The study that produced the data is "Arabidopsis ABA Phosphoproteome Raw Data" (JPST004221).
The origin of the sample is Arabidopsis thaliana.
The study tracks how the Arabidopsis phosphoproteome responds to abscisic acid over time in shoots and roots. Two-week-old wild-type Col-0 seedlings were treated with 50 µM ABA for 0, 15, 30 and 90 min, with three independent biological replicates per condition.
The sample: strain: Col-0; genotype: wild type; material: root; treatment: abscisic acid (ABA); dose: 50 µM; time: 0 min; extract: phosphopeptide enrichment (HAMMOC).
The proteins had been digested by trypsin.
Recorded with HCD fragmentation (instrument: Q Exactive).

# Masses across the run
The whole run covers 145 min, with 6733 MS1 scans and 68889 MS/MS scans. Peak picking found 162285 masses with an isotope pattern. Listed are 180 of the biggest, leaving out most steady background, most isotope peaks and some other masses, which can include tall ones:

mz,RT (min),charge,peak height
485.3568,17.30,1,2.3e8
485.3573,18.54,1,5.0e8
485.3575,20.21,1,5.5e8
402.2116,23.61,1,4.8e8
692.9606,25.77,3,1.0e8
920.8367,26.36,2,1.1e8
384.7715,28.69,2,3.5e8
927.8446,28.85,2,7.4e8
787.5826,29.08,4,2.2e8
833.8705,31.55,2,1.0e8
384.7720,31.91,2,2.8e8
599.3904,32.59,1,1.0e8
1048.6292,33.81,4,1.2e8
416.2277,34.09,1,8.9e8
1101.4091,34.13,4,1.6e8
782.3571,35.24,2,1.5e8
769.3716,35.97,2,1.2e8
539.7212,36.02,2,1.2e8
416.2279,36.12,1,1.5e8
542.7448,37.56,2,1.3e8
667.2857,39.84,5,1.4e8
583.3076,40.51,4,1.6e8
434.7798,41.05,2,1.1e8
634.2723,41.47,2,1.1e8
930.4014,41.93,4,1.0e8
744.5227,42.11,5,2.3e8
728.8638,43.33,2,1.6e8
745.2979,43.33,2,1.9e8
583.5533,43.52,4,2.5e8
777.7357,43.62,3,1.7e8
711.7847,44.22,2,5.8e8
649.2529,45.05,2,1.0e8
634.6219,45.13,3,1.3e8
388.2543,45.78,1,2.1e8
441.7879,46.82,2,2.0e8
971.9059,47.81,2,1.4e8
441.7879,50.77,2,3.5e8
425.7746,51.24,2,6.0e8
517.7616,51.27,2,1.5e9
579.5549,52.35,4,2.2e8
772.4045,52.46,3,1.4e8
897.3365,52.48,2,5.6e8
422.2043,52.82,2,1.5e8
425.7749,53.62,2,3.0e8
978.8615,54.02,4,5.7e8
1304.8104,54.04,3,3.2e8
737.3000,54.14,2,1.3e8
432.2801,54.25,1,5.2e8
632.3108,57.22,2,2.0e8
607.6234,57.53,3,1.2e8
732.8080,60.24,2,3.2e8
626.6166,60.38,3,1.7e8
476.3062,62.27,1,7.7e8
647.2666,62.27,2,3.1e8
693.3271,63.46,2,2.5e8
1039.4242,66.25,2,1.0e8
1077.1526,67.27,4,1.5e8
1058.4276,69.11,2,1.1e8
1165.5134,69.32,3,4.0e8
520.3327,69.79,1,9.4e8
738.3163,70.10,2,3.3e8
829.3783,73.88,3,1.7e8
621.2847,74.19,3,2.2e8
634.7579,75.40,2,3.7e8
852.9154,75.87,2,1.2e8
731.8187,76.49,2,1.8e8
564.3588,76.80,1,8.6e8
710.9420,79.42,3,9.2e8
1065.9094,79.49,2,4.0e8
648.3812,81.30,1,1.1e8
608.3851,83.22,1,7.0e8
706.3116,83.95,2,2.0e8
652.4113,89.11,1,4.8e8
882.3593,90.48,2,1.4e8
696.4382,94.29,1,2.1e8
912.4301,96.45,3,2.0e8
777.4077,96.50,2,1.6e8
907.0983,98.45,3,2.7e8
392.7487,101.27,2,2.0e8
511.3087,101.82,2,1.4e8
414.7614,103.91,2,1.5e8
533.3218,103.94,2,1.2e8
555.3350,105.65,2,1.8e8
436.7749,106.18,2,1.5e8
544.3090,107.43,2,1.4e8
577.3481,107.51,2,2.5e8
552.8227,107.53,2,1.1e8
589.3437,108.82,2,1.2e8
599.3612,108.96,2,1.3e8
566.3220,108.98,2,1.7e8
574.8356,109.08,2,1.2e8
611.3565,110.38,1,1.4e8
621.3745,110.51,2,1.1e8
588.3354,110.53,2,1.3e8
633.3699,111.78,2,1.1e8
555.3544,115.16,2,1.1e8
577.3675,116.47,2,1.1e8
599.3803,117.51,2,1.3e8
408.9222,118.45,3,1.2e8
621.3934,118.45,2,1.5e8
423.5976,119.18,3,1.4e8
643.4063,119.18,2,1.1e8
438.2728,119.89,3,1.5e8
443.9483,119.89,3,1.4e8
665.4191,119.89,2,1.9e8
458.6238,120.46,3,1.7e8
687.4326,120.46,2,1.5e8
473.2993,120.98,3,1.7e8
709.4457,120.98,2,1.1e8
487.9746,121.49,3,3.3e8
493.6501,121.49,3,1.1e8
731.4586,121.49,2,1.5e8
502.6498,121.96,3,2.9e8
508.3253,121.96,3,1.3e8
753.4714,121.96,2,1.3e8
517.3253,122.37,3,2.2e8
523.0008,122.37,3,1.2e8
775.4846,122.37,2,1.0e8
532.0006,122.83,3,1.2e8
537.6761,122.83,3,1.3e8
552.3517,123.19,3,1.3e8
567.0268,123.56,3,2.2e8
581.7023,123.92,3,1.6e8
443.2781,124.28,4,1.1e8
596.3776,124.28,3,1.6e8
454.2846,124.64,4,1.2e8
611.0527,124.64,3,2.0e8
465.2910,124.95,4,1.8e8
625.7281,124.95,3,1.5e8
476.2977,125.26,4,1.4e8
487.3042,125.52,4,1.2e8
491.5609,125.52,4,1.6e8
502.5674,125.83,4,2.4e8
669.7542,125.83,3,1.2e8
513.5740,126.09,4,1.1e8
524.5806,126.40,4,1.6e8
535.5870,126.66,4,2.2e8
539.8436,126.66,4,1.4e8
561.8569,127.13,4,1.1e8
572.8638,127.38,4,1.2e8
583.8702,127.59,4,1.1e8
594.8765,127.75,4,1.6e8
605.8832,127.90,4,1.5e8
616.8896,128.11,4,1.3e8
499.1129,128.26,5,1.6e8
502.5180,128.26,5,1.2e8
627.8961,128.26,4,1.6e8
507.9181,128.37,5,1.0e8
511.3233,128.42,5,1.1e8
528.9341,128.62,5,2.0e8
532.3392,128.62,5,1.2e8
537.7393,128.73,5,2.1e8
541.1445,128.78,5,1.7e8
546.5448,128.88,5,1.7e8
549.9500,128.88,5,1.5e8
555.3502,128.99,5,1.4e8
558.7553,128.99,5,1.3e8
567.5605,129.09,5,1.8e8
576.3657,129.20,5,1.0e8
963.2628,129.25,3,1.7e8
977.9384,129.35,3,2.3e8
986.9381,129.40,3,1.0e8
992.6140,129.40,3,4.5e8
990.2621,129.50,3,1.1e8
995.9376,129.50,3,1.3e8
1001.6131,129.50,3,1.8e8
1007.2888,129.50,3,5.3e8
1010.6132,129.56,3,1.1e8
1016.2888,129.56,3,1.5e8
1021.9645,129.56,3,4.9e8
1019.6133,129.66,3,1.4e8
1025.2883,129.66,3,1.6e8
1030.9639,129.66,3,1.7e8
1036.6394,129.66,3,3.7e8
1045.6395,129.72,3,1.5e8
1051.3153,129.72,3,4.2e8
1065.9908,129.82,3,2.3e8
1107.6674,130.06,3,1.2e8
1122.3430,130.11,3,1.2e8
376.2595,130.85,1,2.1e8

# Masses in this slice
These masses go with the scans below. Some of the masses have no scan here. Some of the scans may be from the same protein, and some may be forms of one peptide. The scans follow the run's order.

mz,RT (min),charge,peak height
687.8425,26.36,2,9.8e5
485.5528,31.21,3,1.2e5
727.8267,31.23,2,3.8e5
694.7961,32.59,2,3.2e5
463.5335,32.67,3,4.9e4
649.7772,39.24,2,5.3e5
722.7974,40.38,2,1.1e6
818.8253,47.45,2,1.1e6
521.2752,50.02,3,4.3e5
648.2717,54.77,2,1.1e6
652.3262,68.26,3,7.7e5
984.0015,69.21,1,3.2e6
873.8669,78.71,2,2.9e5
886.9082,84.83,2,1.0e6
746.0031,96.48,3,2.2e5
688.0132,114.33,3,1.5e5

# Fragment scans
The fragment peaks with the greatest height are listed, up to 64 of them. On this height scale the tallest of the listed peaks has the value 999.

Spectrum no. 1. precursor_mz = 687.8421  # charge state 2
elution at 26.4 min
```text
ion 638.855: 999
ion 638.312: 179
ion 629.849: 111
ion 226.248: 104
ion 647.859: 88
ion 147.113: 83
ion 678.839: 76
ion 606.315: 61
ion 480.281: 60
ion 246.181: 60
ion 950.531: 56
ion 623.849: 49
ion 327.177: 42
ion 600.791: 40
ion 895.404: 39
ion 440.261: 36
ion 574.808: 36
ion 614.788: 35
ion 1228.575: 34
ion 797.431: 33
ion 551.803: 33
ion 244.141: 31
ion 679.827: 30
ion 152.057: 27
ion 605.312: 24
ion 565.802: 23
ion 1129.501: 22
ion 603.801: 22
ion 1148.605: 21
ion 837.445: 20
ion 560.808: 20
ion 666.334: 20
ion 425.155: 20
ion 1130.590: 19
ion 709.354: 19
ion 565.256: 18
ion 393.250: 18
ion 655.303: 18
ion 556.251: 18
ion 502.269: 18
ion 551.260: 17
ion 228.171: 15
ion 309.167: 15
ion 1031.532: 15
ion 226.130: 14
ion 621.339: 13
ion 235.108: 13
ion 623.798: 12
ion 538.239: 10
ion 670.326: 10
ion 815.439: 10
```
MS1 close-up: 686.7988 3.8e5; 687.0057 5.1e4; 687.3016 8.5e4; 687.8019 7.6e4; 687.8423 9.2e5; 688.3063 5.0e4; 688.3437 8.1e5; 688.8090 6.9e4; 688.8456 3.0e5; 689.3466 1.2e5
Peaks accounted for:
147.113 y1
226.130 b2-H2O
228.171 y2-H2O
235.108 internal SF
244.141 b2
246.181 y2
327.177 b3-H3PO4
393.250 y3
425.155 b3
440.261 b4-H3PO4
480.281 y4
538.239 b4
556.251 b9-H2O++
560.808 y10-H3PO4++
565.256 b9++
565.802 b10-H3PO4++
600.791 y10-H2O++
614.788 b10++
638.855 p-H3PO4++
666.334 b5
678.839 p-H2O++
709.354 y6
797.431 b7-H3PO4
837.445 y7
895.404 b7
950.531 y8
1031.532 b9-H3PO4
1129.501 b9
1130.590 b10-H3PO4
1228.575 b10
Proposed sequence: RST(+79.97)LKNDSFVK - toss-up; or RS(+79.97)TLKNDSFVK - toss-up
Too few site-determining ions to place the modification firmly.
From: Glucose-6-phosphate 1-dehydrogenase 5, cytoplasmic (G6PD5, Q9LK23)

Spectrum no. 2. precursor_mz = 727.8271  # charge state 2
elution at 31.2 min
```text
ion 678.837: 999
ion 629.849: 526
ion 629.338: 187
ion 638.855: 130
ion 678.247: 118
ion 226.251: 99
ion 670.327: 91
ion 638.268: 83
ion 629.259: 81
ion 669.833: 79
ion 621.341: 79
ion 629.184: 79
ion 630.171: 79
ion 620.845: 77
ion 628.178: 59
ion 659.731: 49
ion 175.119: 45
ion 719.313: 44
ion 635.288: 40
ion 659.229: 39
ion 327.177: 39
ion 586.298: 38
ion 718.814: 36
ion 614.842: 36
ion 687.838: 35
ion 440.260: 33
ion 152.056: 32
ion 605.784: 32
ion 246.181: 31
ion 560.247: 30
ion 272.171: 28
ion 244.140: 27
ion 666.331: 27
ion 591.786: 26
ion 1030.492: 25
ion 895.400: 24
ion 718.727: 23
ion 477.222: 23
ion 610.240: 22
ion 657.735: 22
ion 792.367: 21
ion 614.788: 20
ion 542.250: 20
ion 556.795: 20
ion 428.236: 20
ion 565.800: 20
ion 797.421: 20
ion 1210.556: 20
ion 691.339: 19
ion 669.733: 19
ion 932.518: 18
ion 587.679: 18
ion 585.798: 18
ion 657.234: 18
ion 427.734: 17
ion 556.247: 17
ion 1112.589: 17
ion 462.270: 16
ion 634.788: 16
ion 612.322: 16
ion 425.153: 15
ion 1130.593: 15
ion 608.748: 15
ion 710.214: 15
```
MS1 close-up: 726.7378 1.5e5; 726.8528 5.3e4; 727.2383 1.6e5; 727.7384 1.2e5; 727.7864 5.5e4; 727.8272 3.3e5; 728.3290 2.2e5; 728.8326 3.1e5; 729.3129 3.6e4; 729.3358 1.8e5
Peaks accounted for:
244.140 b2
246.181 y2
327.177 b3-H3PO4
425.153 b3
440.260 b4-H3PO4
462.270 y4-H3PO4
556.247 b9-H3PO4++
560.247 y4
605.784 b10-H3PO4++
666.331 b5
678.837 p-H3PO4++
691.339 y6-H3PO4
718.814 p-H2O++
719.313 p-NH3++
797.421 b7-H3PO4
895.400 b7
932.518 y8-H3PO4
1030.492 y8
1210.556 b10-H3PO4
Proposed sequence: RST(+79.97)LKNDS(+79.97)FVK - very likely; or RS(+79.97)TLKNDS(+79.97)FVK - long shot
Too few site-determining ions to place the modification firmly.
From: Glucose-6-phosphate 1-dehydrogenase 5, cytoplasmic (G6PD5, Q9LK23)

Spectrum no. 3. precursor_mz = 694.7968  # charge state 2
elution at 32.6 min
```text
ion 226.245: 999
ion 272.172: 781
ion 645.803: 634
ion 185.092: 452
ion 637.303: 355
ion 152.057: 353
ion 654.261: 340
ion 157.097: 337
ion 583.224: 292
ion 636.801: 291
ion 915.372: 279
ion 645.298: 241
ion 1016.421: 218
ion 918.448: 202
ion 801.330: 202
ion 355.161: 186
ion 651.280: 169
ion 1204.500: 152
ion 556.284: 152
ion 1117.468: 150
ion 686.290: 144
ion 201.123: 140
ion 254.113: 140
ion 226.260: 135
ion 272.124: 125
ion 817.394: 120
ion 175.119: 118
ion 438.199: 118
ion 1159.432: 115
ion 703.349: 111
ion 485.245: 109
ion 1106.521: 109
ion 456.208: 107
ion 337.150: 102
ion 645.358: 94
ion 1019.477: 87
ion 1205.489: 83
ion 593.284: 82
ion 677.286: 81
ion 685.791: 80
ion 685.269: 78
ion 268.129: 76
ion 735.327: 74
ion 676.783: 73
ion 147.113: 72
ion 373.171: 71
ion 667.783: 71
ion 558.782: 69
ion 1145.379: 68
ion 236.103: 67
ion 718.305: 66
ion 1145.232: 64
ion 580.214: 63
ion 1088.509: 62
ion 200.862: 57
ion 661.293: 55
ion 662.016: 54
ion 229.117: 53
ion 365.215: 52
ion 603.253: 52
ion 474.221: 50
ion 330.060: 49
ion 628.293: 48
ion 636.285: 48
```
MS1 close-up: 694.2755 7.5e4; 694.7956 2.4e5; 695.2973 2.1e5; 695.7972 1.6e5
Peaks accounted for:
157.097 a2
175.119 y1
185.092 b2
254.113 b3-H2O
272.124 b3
272.172 y2
355.161 b4-H2O
373.171 b4
456.208 b5-H2O
474.221 b5
485.245 y5-H3PO4
556.284 y6-H3PO4
583.224 y5
645.803 p-H3PO4++
651.280 y12++
654.261 y6
685.791 p-H2O++
686.290 p-NH3++
703.349 y7-H3PO4
718.305 b7-NH3
735.327 b7
801.330 y7
817.394 y8-H3PO4
915.372 y8
918.448 y9-H3PO4
1016.421 y9
1106.521 y11-H3PO4
1117.468 y10
1204.500 y11
Proposed sequence: SPSTTNFAGSS(+79.97)PR - very likely
From: Root phototropism protein 3 (RPT3, Q9FMF5)

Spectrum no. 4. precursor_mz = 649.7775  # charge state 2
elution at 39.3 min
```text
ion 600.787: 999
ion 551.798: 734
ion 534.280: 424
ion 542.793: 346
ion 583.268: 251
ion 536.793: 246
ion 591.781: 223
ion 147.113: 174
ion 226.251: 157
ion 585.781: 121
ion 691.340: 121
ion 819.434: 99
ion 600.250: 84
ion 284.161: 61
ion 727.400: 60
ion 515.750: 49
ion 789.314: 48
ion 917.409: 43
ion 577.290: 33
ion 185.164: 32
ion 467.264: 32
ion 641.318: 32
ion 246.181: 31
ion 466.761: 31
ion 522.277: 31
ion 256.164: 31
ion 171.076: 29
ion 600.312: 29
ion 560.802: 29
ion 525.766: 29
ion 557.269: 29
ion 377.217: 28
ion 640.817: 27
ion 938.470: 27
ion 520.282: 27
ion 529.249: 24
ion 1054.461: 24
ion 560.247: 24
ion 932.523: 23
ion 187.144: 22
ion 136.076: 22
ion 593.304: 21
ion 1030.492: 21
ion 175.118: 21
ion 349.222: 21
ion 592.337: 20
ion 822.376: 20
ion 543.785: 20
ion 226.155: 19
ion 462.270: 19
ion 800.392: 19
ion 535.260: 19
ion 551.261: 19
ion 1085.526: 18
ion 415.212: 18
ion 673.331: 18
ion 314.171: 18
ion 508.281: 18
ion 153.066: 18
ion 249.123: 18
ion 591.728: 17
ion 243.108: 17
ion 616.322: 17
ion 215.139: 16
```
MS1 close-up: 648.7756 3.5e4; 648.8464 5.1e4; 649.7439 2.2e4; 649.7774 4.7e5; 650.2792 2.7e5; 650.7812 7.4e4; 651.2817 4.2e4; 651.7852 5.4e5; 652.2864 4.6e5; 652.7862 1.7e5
Against scan 2, the neutral mass is about 156.10 Da lighter. The peaks in common include scan 2's y2, y4 and y8.
Peaks accounted for:
147.113 y1
171.076 b2-H3PO4
246.181 y2
284.161 b3-H3PO4
462.270 y4-H3PO4
466.761 y8-H3PO4++
467.264 y8-H3PO4++ isotope
515.750 y8++
557.269 y9-H3PO4++
560.247 y4
577.290 y5-H3PO4
600.787 p-H3PO4++
641.318 b6-H3PO4
691.340 y6-H3PO4
789.314 y6
819.434 y7-H3PO4
917.409 y7
932.523 y8-H3PO4
1030.492 y8
1054.461 b9-H3PO4
Proposed sequence: ST(+79.97)LKNDS(+79.97)FVK - likely; or S(+79.97)TLKNDS(+79.97)FVK - long shot
Too few site-determining ions to place the modification firmly.
From: Glucose-6-phosphate 1-dehydrogenase 5, cytoplasmic (G6PD5, Q9LK23)

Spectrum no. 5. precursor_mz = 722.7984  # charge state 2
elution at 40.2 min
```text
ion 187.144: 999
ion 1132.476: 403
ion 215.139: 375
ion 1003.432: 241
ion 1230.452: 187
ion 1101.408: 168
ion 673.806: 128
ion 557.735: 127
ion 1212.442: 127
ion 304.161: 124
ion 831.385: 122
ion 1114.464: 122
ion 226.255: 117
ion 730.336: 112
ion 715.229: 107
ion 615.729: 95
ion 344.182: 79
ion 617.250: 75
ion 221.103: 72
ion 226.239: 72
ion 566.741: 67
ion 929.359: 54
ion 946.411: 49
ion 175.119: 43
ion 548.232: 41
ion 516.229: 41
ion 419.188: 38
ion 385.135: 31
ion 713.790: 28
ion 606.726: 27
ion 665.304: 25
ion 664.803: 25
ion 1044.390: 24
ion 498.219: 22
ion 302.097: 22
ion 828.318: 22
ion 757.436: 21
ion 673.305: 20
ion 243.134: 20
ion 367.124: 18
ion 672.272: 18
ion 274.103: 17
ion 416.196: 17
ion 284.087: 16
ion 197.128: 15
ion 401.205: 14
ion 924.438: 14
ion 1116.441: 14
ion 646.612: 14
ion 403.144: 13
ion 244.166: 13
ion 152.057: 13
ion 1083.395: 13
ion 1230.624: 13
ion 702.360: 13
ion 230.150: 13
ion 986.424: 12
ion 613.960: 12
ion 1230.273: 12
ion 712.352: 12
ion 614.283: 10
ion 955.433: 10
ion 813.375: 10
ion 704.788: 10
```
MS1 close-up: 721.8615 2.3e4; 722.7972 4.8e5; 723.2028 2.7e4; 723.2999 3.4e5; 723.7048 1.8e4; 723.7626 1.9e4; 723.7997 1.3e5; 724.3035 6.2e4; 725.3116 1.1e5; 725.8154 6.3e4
Peaks accounted for: nothing assigned
Proposed sequence: unknown

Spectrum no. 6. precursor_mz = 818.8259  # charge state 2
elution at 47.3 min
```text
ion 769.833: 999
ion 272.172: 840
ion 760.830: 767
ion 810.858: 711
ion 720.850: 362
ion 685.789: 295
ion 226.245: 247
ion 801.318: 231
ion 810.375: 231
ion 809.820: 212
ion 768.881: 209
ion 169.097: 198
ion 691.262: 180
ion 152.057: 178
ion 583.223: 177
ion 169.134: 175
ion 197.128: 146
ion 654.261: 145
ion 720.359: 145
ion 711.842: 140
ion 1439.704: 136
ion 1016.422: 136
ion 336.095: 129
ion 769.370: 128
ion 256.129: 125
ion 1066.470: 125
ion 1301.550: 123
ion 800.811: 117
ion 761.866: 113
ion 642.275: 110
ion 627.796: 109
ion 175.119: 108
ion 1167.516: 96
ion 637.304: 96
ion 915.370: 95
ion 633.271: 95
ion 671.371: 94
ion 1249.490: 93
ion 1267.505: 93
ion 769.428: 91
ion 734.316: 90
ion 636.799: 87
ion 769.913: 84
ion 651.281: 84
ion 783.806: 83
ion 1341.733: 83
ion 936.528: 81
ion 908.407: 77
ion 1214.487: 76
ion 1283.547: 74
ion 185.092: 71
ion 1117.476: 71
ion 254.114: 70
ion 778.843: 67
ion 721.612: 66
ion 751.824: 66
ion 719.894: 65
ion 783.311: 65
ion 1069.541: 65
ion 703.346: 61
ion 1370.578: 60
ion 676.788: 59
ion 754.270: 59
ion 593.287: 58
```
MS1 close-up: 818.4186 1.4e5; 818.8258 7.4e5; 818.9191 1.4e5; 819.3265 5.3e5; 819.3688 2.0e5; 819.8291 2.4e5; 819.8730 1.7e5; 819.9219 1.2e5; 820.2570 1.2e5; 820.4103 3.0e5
Against scan 3, the neutral mass is about 248.06 Da heavier. Shared peaks include that scan's y1, y2, y5, y6, y8, y9 and y10.
Peaks accounted for:
169.097 b2
175.119 y1
185.092 internal PS
256.129 b3
272.172 y2
583.223 y5
642.275 y12-H3PO4++
654.261 y6
685.789 y13-H3PO4++
691.262 y12++
703.346 y7-H3PO4
734.316 y14-H3PO4++
769.833 p-H3PO4++
783.311 y14++
783.806 y14++ isotope
809.820 p-H2O++
915.370 y8
1016.422 y9
1117.476 y10
1267.505 b13-H3PO4
1283.547 y12-H3PO4
1370.578 y13-H3PO4
Proposed sequence: APSPS(+79.97)TTNFAGSS(+79.97)PR - likely; or APS(+79.97)PSTTNFAGSS(+79.97)PR - long shot
Too few site-determining ions to place the modification firmly.
From: Root phototropism protein 3 (RPT3, Q9FMF5)

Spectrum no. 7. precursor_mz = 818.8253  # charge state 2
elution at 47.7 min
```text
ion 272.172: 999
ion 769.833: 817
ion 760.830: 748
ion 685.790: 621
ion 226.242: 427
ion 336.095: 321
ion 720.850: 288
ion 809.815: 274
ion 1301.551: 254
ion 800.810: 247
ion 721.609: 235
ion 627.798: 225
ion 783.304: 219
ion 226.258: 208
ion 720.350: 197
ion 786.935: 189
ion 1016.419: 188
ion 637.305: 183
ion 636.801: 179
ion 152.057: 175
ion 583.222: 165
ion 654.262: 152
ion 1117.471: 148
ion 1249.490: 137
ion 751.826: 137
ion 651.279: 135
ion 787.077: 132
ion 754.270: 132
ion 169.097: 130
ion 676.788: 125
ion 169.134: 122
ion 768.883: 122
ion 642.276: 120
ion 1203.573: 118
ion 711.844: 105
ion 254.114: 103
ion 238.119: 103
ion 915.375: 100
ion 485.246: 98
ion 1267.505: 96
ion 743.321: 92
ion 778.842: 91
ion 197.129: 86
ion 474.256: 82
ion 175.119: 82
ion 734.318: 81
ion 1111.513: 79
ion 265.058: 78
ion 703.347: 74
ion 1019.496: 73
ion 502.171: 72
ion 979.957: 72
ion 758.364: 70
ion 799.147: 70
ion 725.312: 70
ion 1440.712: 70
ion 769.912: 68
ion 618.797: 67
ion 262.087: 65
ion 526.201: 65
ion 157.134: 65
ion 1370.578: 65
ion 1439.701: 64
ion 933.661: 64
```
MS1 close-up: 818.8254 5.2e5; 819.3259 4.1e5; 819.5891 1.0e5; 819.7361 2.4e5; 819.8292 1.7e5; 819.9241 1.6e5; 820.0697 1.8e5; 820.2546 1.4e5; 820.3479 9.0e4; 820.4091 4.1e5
Relative to scan 3, this peptide measures about 248.06 Da heavier. Shared peaks include that scan's y1, y2, y5, y6, y8, y9, y10 and y12++.
Peaks accounted for:
169.097 b2
175.119 y1
238.119 b3-H3PO4
265.058 internal PS(+79.97)
272.172 y2
336.095 b3
485.246 y5-H3PO4
502.171 b5-H2O
526.201 y4
583.222 y5
642.276 y12-H2O++
651.279 y12++
654.262 y6
685.790 y13-H3PO4++
703.347 y7-H3PO4
734.318 y14-H3PO4++
769.833 p-H3PO4++
783.304 y14++
809.815 p-H2O++
915.375 y8
1016.419 y9
1019.496 y10-H3PO4
1117.471 y10
1203.573 y12-H3PO4
1267.505 b13-H3PO4
1301.551 y12
1370.578 y13-H3PO4
Proposed sequence: APS(+79.97)PSTTNFAGSS(+79.97)PR - very likely
From: Root phototropism protein 3 (RPT3, Q9FMF5)

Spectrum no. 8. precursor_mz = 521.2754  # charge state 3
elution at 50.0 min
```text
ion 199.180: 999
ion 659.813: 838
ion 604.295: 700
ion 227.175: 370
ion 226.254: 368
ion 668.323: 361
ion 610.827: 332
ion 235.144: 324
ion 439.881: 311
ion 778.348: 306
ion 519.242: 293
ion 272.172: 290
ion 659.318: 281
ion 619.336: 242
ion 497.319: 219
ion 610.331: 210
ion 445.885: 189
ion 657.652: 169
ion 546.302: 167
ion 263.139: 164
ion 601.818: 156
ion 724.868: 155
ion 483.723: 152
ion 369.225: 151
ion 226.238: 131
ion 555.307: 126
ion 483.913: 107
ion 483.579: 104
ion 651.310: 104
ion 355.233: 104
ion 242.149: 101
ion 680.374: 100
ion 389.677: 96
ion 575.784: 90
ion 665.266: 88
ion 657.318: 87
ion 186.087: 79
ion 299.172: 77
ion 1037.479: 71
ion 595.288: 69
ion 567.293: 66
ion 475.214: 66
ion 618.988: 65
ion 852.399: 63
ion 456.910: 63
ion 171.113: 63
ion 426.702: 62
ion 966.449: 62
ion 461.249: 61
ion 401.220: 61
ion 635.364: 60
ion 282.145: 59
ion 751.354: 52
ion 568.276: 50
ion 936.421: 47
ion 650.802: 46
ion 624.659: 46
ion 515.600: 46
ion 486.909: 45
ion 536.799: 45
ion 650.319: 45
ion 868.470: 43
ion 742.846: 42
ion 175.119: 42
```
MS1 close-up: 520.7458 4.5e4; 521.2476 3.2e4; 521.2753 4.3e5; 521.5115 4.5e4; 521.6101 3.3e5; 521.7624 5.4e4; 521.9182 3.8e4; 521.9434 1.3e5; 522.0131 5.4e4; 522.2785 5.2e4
Peaks accounted for:
171.113 internal GL
175.119 y1
186.087 internal QG
199.180 a2
227.175 b2
242.149 internal LQ
272.172 y2
299.172 internal LQG
355.233 b3
426.702 y7++
445.885 y12+++
475.214 y8-NH3++
483.579 y13+++
483.723 y8++
483.913 y13+++ isotope
497.319 y4
515.600 p-NH3+++
519.242 y9++
555.307 y11-H3PO4++
575.784 y10++
595.288 y11-H2O++
604.295 y11++
619.336 y12-H3PO4++
659.318 y12-H2O++
659.813 y12-NH3++
668.323 y12++
724.868 y13++
751.354 y6
852.399 y7
868.470 y8-H3PO4
966.449 y8
1037.479 y9
Proposed sequence: LLQGLANTSS(+79.97)PKPR - likely; or LLQGLANTS(+79.97)SPKPR - long shot
Too few site-determining ions to place the modification firmly.
From: Probable alpha,alpha-trehalose-phosphate synthase [UDP-forming] 10 (TPS10, O80738)

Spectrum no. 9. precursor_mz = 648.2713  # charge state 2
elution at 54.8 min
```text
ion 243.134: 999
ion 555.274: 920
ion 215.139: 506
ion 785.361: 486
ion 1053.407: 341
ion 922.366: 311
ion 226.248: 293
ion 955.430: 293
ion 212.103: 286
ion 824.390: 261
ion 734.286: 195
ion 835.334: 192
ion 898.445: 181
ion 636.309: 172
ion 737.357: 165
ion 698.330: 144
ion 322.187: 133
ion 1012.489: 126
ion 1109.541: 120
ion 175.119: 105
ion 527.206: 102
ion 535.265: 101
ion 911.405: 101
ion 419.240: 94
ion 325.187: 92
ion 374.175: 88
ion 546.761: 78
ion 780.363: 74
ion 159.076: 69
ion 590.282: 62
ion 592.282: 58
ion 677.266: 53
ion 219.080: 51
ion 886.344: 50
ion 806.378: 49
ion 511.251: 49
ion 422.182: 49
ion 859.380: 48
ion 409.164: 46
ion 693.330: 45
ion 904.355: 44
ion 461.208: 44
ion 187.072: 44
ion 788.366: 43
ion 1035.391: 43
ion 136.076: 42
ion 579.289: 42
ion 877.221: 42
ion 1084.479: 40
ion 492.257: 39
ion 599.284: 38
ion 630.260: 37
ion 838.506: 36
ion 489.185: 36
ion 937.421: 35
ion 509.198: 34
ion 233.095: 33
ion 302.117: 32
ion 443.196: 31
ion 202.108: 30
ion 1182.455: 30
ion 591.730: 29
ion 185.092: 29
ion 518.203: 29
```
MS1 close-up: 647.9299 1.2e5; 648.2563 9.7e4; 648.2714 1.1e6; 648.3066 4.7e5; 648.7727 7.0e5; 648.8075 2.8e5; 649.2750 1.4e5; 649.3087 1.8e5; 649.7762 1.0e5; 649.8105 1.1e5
Peaks accounted for:
159.076 internal TG
175.119 y1
215.139 a2
219.080 internal MS
243.134 b2
322.187 y2
374.175 b3
409.164 y7-H2O++
443.196 b4-H2O
461.208 b4
489.185 y3
492.257 y4-H3PO4
518.203 y9-H2O++
527.206 y9++
579.289 y5-H3PO4
591.730 y10++
599.284 p-H3PO4++
636.309 y6-H3PO4
677.266 y5
734.286 y6
737.357 y7-H3PO4
824.390 y8-H3PO4
835.334 y7
904.355 y8-H2O
922.366 y8
955.430 y9-H3PO4
1035.391 y9-H2O
1053.407 y9
1084.479 y10-H3PO4
1182.455 y10
Proposed sequence: LEMSTGSTS(+79.97)FR - very likely
From: Protein WVD2-like 7 (WDL7, Q67Y69)

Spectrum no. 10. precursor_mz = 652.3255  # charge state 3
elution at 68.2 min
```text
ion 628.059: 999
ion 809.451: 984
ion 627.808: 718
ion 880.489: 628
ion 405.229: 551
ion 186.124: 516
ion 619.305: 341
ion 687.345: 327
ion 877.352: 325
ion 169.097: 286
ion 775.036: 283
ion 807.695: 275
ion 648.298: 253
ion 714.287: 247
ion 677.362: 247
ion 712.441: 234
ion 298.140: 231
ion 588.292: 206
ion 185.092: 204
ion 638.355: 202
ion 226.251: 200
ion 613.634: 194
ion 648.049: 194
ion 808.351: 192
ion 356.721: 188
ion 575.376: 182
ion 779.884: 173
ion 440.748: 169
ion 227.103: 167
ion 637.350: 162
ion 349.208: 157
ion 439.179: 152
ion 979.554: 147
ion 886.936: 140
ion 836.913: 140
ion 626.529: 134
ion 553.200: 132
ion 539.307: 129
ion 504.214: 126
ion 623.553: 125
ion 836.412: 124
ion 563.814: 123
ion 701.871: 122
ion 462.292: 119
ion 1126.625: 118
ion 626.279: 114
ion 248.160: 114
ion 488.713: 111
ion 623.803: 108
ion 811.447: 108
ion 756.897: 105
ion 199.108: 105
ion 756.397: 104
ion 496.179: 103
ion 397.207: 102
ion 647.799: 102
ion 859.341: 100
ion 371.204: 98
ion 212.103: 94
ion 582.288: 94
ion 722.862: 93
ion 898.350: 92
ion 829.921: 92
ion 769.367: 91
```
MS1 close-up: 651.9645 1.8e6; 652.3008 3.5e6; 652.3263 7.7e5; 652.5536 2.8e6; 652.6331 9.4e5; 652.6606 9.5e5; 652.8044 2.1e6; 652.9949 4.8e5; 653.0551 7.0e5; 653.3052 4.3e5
Peaks accounted for:
169.097 b2
298.140 b3
397.207 b4
539.307 y10-H3PO4++
582.288 b6
588.292 y10++
638.355 y12-H3PO4++
687.345 y12++
722.862 y13++
779.884 y14++
Proposed sequence: APEVNAPTPVSLS(+79.97)PKPDR - likely; or APEVNAPTPVS(+79.97)LSPKPDR - long shot
Too few site-determining ions to place the modification firmly.
From: Uncharacterized protein T5N23_40 (T5N23_40, Q9M1T2)

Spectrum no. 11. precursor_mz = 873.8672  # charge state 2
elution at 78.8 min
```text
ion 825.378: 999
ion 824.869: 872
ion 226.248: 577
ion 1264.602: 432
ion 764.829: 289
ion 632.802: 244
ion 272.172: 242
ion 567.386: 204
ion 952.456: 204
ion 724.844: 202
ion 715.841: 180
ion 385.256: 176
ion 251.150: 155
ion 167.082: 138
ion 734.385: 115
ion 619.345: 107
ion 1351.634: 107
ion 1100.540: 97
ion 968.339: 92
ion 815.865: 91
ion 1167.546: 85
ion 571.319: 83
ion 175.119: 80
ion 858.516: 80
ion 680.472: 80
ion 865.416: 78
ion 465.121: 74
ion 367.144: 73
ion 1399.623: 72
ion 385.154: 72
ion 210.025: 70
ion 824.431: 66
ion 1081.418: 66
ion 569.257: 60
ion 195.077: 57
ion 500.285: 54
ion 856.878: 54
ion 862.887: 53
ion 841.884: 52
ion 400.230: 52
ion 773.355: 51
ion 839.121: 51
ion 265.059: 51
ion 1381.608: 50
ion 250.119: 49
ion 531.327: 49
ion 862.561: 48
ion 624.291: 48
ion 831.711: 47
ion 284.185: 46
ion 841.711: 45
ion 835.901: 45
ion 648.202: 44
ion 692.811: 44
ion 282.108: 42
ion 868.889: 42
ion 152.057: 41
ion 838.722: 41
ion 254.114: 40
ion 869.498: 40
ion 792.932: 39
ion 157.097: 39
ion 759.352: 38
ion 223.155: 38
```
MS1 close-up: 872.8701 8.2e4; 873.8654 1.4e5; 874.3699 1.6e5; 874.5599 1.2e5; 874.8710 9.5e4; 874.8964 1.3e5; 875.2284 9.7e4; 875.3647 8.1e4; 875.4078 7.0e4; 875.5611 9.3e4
Peaks accounted for:
175.119 y1
265.059 internal S(+79.97)P
272.172 y2
385.154 b4-H3PO4
385.256 y3
465.121 b4-H2O
500.285 y4
571.319 y5
624.291 y11-NH3++
632.802 y11++
715.841 y13-H2O++
724.844 y13++
734.385 y6
759.352 y14-H3PO4++
824.869 p-H3PO4++
865.416 y7
952.456 y8
1167.546 y10
1264.602 y11
1351.634 y12
Proposed sequence: MS(+79.97)PSPSQSMYADIPR - likely; or MSPS(+79.97)PSQSMYADIPR - long shot
Too few site-determining ions to place the modification firmly.
From: Root phototropism protein 3 (RPT3, Q9FMF5)

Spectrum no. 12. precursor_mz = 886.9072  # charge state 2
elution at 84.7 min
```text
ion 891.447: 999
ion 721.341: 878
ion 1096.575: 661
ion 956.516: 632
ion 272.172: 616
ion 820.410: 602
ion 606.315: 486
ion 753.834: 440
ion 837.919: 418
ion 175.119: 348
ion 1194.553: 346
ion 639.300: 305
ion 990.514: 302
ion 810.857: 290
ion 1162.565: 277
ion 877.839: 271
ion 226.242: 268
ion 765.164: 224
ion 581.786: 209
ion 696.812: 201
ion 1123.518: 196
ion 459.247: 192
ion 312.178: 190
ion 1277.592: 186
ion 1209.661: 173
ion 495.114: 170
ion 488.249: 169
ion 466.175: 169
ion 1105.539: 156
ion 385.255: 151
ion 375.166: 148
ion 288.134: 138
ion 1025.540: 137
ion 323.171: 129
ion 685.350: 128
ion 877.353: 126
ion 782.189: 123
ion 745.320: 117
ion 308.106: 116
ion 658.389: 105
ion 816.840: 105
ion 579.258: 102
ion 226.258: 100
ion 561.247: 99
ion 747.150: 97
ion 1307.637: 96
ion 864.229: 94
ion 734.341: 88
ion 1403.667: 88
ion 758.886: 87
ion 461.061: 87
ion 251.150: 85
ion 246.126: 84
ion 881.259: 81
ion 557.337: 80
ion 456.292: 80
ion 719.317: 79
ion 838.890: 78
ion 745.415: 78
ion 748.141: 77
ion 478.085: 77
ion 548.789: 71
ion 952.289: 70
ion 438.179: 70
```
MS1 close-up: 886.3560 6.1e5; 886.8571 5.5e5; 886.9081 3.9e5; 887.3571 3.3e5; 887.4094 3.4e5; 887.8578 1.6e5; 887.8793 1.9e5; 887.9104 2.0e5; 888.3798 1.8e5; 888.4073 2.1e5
Peaks accounted for:
175.119 y1
272.172 y2
288.134 b3-H2O
385.255 y3
438.179 a4
456.292 y4
466.175 b4
548.789 y11-H3PO4++
557.337 y5
561.247 b5-H2O
579.258 b5
658.389 y6
685.350 y13-H3PO4++
719.317 b7-H3PO4
734.341 y13++
745.415 y7
758.886 y14-H3PO4++
837.919 p-H3PO4++
956.516 y9
1025.540 y10-H3PO4
1096.575 y11-H3PO4
1123.518 y10
1194.553 y11
1209.661 y12-H3PO4
1307.637 y12
1403.667 b14-H3PO4
Proposed sequence: ASFC(+57.02)IAS(+79.97)PNSTTALPR - near certain
From: Plant intracellular Ras-group-related LRR protein 5 (PIRL5, Q5G5E0)

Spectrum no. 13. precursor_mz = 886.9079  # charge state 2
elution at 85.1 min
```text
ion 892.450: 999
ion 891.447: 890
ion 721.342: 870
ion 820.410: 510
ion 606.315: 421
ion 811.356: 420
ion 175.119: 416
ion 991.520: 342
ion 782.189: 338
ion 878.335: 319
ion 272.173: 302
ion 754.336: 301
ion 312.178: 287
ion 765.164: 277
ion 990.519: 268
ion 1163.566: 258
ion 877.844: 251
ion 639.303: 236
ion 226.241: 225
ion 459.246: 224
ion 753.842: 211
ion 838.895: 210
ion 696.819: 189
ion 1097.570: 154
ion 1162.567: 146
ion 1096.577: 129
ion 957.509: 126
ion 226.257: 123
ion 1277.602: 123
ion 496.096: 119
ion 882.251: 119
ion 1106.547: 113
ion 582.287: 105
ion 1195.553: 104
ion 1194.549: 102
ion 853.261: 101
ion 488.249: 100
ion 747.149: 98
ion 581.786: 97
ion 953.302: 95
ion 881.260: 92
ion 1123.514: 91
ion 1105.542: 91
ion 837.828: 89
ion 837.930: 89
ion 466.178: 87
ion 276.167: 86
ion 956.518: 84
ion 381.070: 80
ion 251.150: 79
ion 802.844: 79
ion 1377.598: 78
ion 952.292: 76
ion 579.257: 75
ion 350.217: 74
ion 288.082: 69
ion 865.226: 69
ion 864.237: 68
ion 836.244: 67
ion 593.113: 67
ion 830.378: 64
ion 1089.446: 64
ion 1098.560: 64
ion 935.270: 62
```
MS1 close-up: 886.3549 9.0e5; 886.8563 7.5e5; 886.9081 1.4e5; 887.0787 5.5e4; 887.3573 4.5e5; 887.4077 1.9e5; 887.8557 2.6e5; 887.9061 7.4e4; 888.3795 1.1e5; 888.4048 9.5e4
Same precursor as scan 12 and at about the same time. Recurring here: that scan's b4, b5, y1, y2, y9, y10 and y11.
Peaks accounted for:
175.119 y1
272.173 y2
466.178 b4
579.257 b5
837.930 p-H3PO4++
956.518 y9
1096.577 y11-H3PO4
1123.514 y10
1194.549 y11
1195.553 y11 isotope
Proposed sequence: ASFC(+57.02)IAS(+79.97)PNSTTALPR - very likely
From: Plant intracellular Ras-group-related LRR protein 5 (PIRL5, Q5G5E0)

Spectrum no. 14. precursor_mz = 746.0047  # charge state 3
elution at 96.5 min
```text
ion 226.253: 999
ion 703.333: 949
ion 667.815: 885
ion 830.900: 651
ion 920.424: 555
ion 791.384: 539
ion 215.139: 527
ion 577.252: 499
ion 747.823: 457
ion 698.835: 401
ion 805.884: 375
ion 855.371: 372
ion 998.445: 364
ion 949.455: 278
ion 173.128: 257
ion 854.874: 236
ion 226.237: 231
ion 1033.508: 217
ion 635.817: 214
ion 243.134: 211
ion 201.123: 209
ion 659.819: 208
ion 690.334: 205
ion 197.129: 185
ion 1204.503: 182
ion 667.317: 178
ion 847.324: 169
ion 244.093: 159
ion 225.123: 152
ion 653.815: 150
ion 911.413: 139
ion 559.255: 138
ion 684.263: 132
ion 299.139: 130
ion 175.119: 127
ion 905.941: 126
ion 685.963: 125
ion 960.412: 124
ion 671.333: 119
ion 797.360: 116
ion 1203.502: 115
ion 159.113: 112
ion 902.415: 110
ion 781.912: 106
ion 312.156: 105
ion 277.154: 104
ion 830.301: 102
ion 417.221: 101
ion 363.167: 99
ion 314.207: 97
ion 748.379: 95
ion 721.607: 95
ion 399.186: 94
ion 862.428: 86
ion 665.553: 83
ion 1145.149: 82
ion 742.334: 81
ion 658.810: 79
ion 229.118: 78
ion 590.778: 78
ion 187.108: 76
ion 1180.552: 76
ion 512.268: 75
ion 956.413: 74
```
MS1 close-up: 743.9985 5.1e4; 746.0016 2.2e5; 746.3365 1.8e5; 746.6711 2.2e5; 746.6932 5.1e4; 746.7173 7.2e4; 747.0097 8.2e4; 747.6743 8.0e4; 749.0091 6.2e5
Peaks accounted for:
175.119 y1
299.139 a2
417.221 y3
577.252 y4
684.263 b6
690.334 y5
791.384 y6
830.301 b7-NH3
847.324 b7
902.415 y7-H2O
920.424 y7
960.412 b8
1033.508 y8
1203.502 b10
Proposed sequence: YYGGNEYIDQLETLC(+57.02)QNR - near certain
From: Serine hydroxymethyltransferase 3, chloroplastic (SHM3, Q94JQ3)

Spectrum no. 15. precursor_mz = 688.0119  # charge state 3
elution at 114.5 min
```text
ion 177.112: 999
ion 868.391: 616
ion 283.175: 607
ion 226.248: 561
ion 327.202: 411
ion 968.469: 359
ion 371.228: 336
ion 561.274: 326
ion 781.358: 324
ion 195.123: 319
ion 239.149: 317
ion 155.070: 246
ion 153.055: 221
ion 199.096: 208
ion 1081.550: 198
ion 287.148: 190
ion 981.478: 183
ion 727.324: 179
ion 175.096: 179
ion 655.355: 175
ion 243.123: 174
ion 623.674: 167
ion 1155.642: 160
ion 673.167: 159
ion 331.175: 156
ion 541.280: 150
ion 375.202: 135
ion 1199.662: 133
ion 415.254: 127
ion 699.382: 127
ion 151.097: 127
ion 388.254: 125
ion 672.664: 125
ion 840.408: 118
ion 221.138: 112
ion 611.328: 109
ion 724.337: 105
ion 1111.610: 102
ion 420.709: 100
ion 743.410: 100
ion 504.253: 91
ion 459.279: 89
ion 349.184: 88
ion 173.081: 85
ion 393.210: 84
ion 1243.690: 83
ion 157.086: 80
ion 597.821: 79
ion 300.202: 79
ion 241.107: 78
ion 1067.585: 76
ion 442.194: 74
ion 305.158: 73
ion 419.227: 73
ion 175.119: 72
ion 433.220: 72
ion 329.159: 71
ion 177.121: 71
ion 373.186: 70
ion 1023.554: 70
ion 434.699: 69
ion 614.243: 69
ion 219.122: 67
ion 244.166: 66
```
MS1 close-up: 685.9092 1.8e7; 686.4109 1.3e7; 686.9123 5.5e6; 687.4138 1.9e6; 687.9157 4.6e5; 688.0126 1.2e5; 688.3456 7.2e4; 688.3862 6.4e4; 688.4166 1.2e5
Peaks accounted for:
175.119 y1
329.159 y3-NH3
371.228 internal ILSG
433.220 y4
434.699 y9++
442.194 b5
504.253 y5
561.274 y6
614.243 b7
724.337 y7
727.324 b8
781.358 y8
840.408 b9
868.391 y9
968.469 b10
981.478 y10
1081.550 b11
Proposed sequence: DPSAAGDILQILSGYGASGNR - near certain
From: Exocyst complex component EXO70B2 (EXO70B2, Q9LMJ4)

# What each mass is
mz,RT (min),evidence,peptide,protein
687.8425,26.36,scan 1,RST(+79.97)LKNDSFVK (site uncertain),G6PD5
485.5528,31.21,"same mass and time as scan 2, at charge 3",RST(+79.97)LKNDS(+79.97)FVK (site uncertain),G6PD5
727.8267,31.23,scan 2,RST(+79.97)LKNDS(+79.97)FVK (site uncertain),G6PD5
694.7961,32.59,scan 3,SPSTTNFAGSS(+79.97)PR,RPT3
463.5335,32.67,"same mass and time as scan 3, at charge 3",SPSTTNFAGSS(+79.97)PR,RPT3
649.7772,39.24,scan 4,ST(+79.97)LKNDS(+79.97)FVK (site uncertain),G6PD5
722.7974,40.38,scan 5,no label,-
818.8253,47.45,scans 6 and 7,APS(+79.97)PSTTNFAGSS(+79.97)PR,RPT3
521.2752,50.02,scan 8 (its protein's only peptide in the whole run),LLQGLANTSS(+79.97)PKPR (site uncertain),TPS10 (rests on one peptide)
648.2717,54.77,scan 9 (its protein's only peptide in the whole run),LEMSTGSTS(+79.97)FR,WDL7 (rests on one peptide)
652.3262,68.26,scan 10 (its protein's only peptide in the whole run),APEVNAPTPVSLS(+79.97)PKPDR (site uncertain),Uncharacterized protein T5N23_40 (Q9M1T2) (rests on one peptide)
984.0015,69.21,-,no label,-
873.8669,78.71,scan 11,MS(+79.97)PSPSQSMYADIPR (site uncertain),RPT3
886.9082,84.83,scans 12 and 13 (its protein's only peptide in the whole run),ASFC(+57.02)IAS(+79.97)PNSTTALPR,PIRL5 (rests on one peptide)
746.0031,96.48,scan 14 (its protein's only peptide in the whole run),YYGGNEYIDQLETLC(+57.02)QNR,SHM3 (rests on one peptide)
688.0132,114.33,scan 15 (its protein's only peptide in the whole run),DPSAAGDILQILSGYGASGNR,EXO70B2 (rests on one peptide)

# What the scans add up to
- Scans 1, 2 and 4: 2 peptides of Glucose-6-phosphate 1-dehydrogenase 5, cytoplasmic (G6PD5, Q9LK23). These scans cover residues 11-21 of its 516 residues.
- Scans 3, 6, 7 and 11: 3 peptides of Root phototropism protein 3 (RPT3, Q9FMF5). These scans cover residues 211-225 and 471-485 of its 746 residues.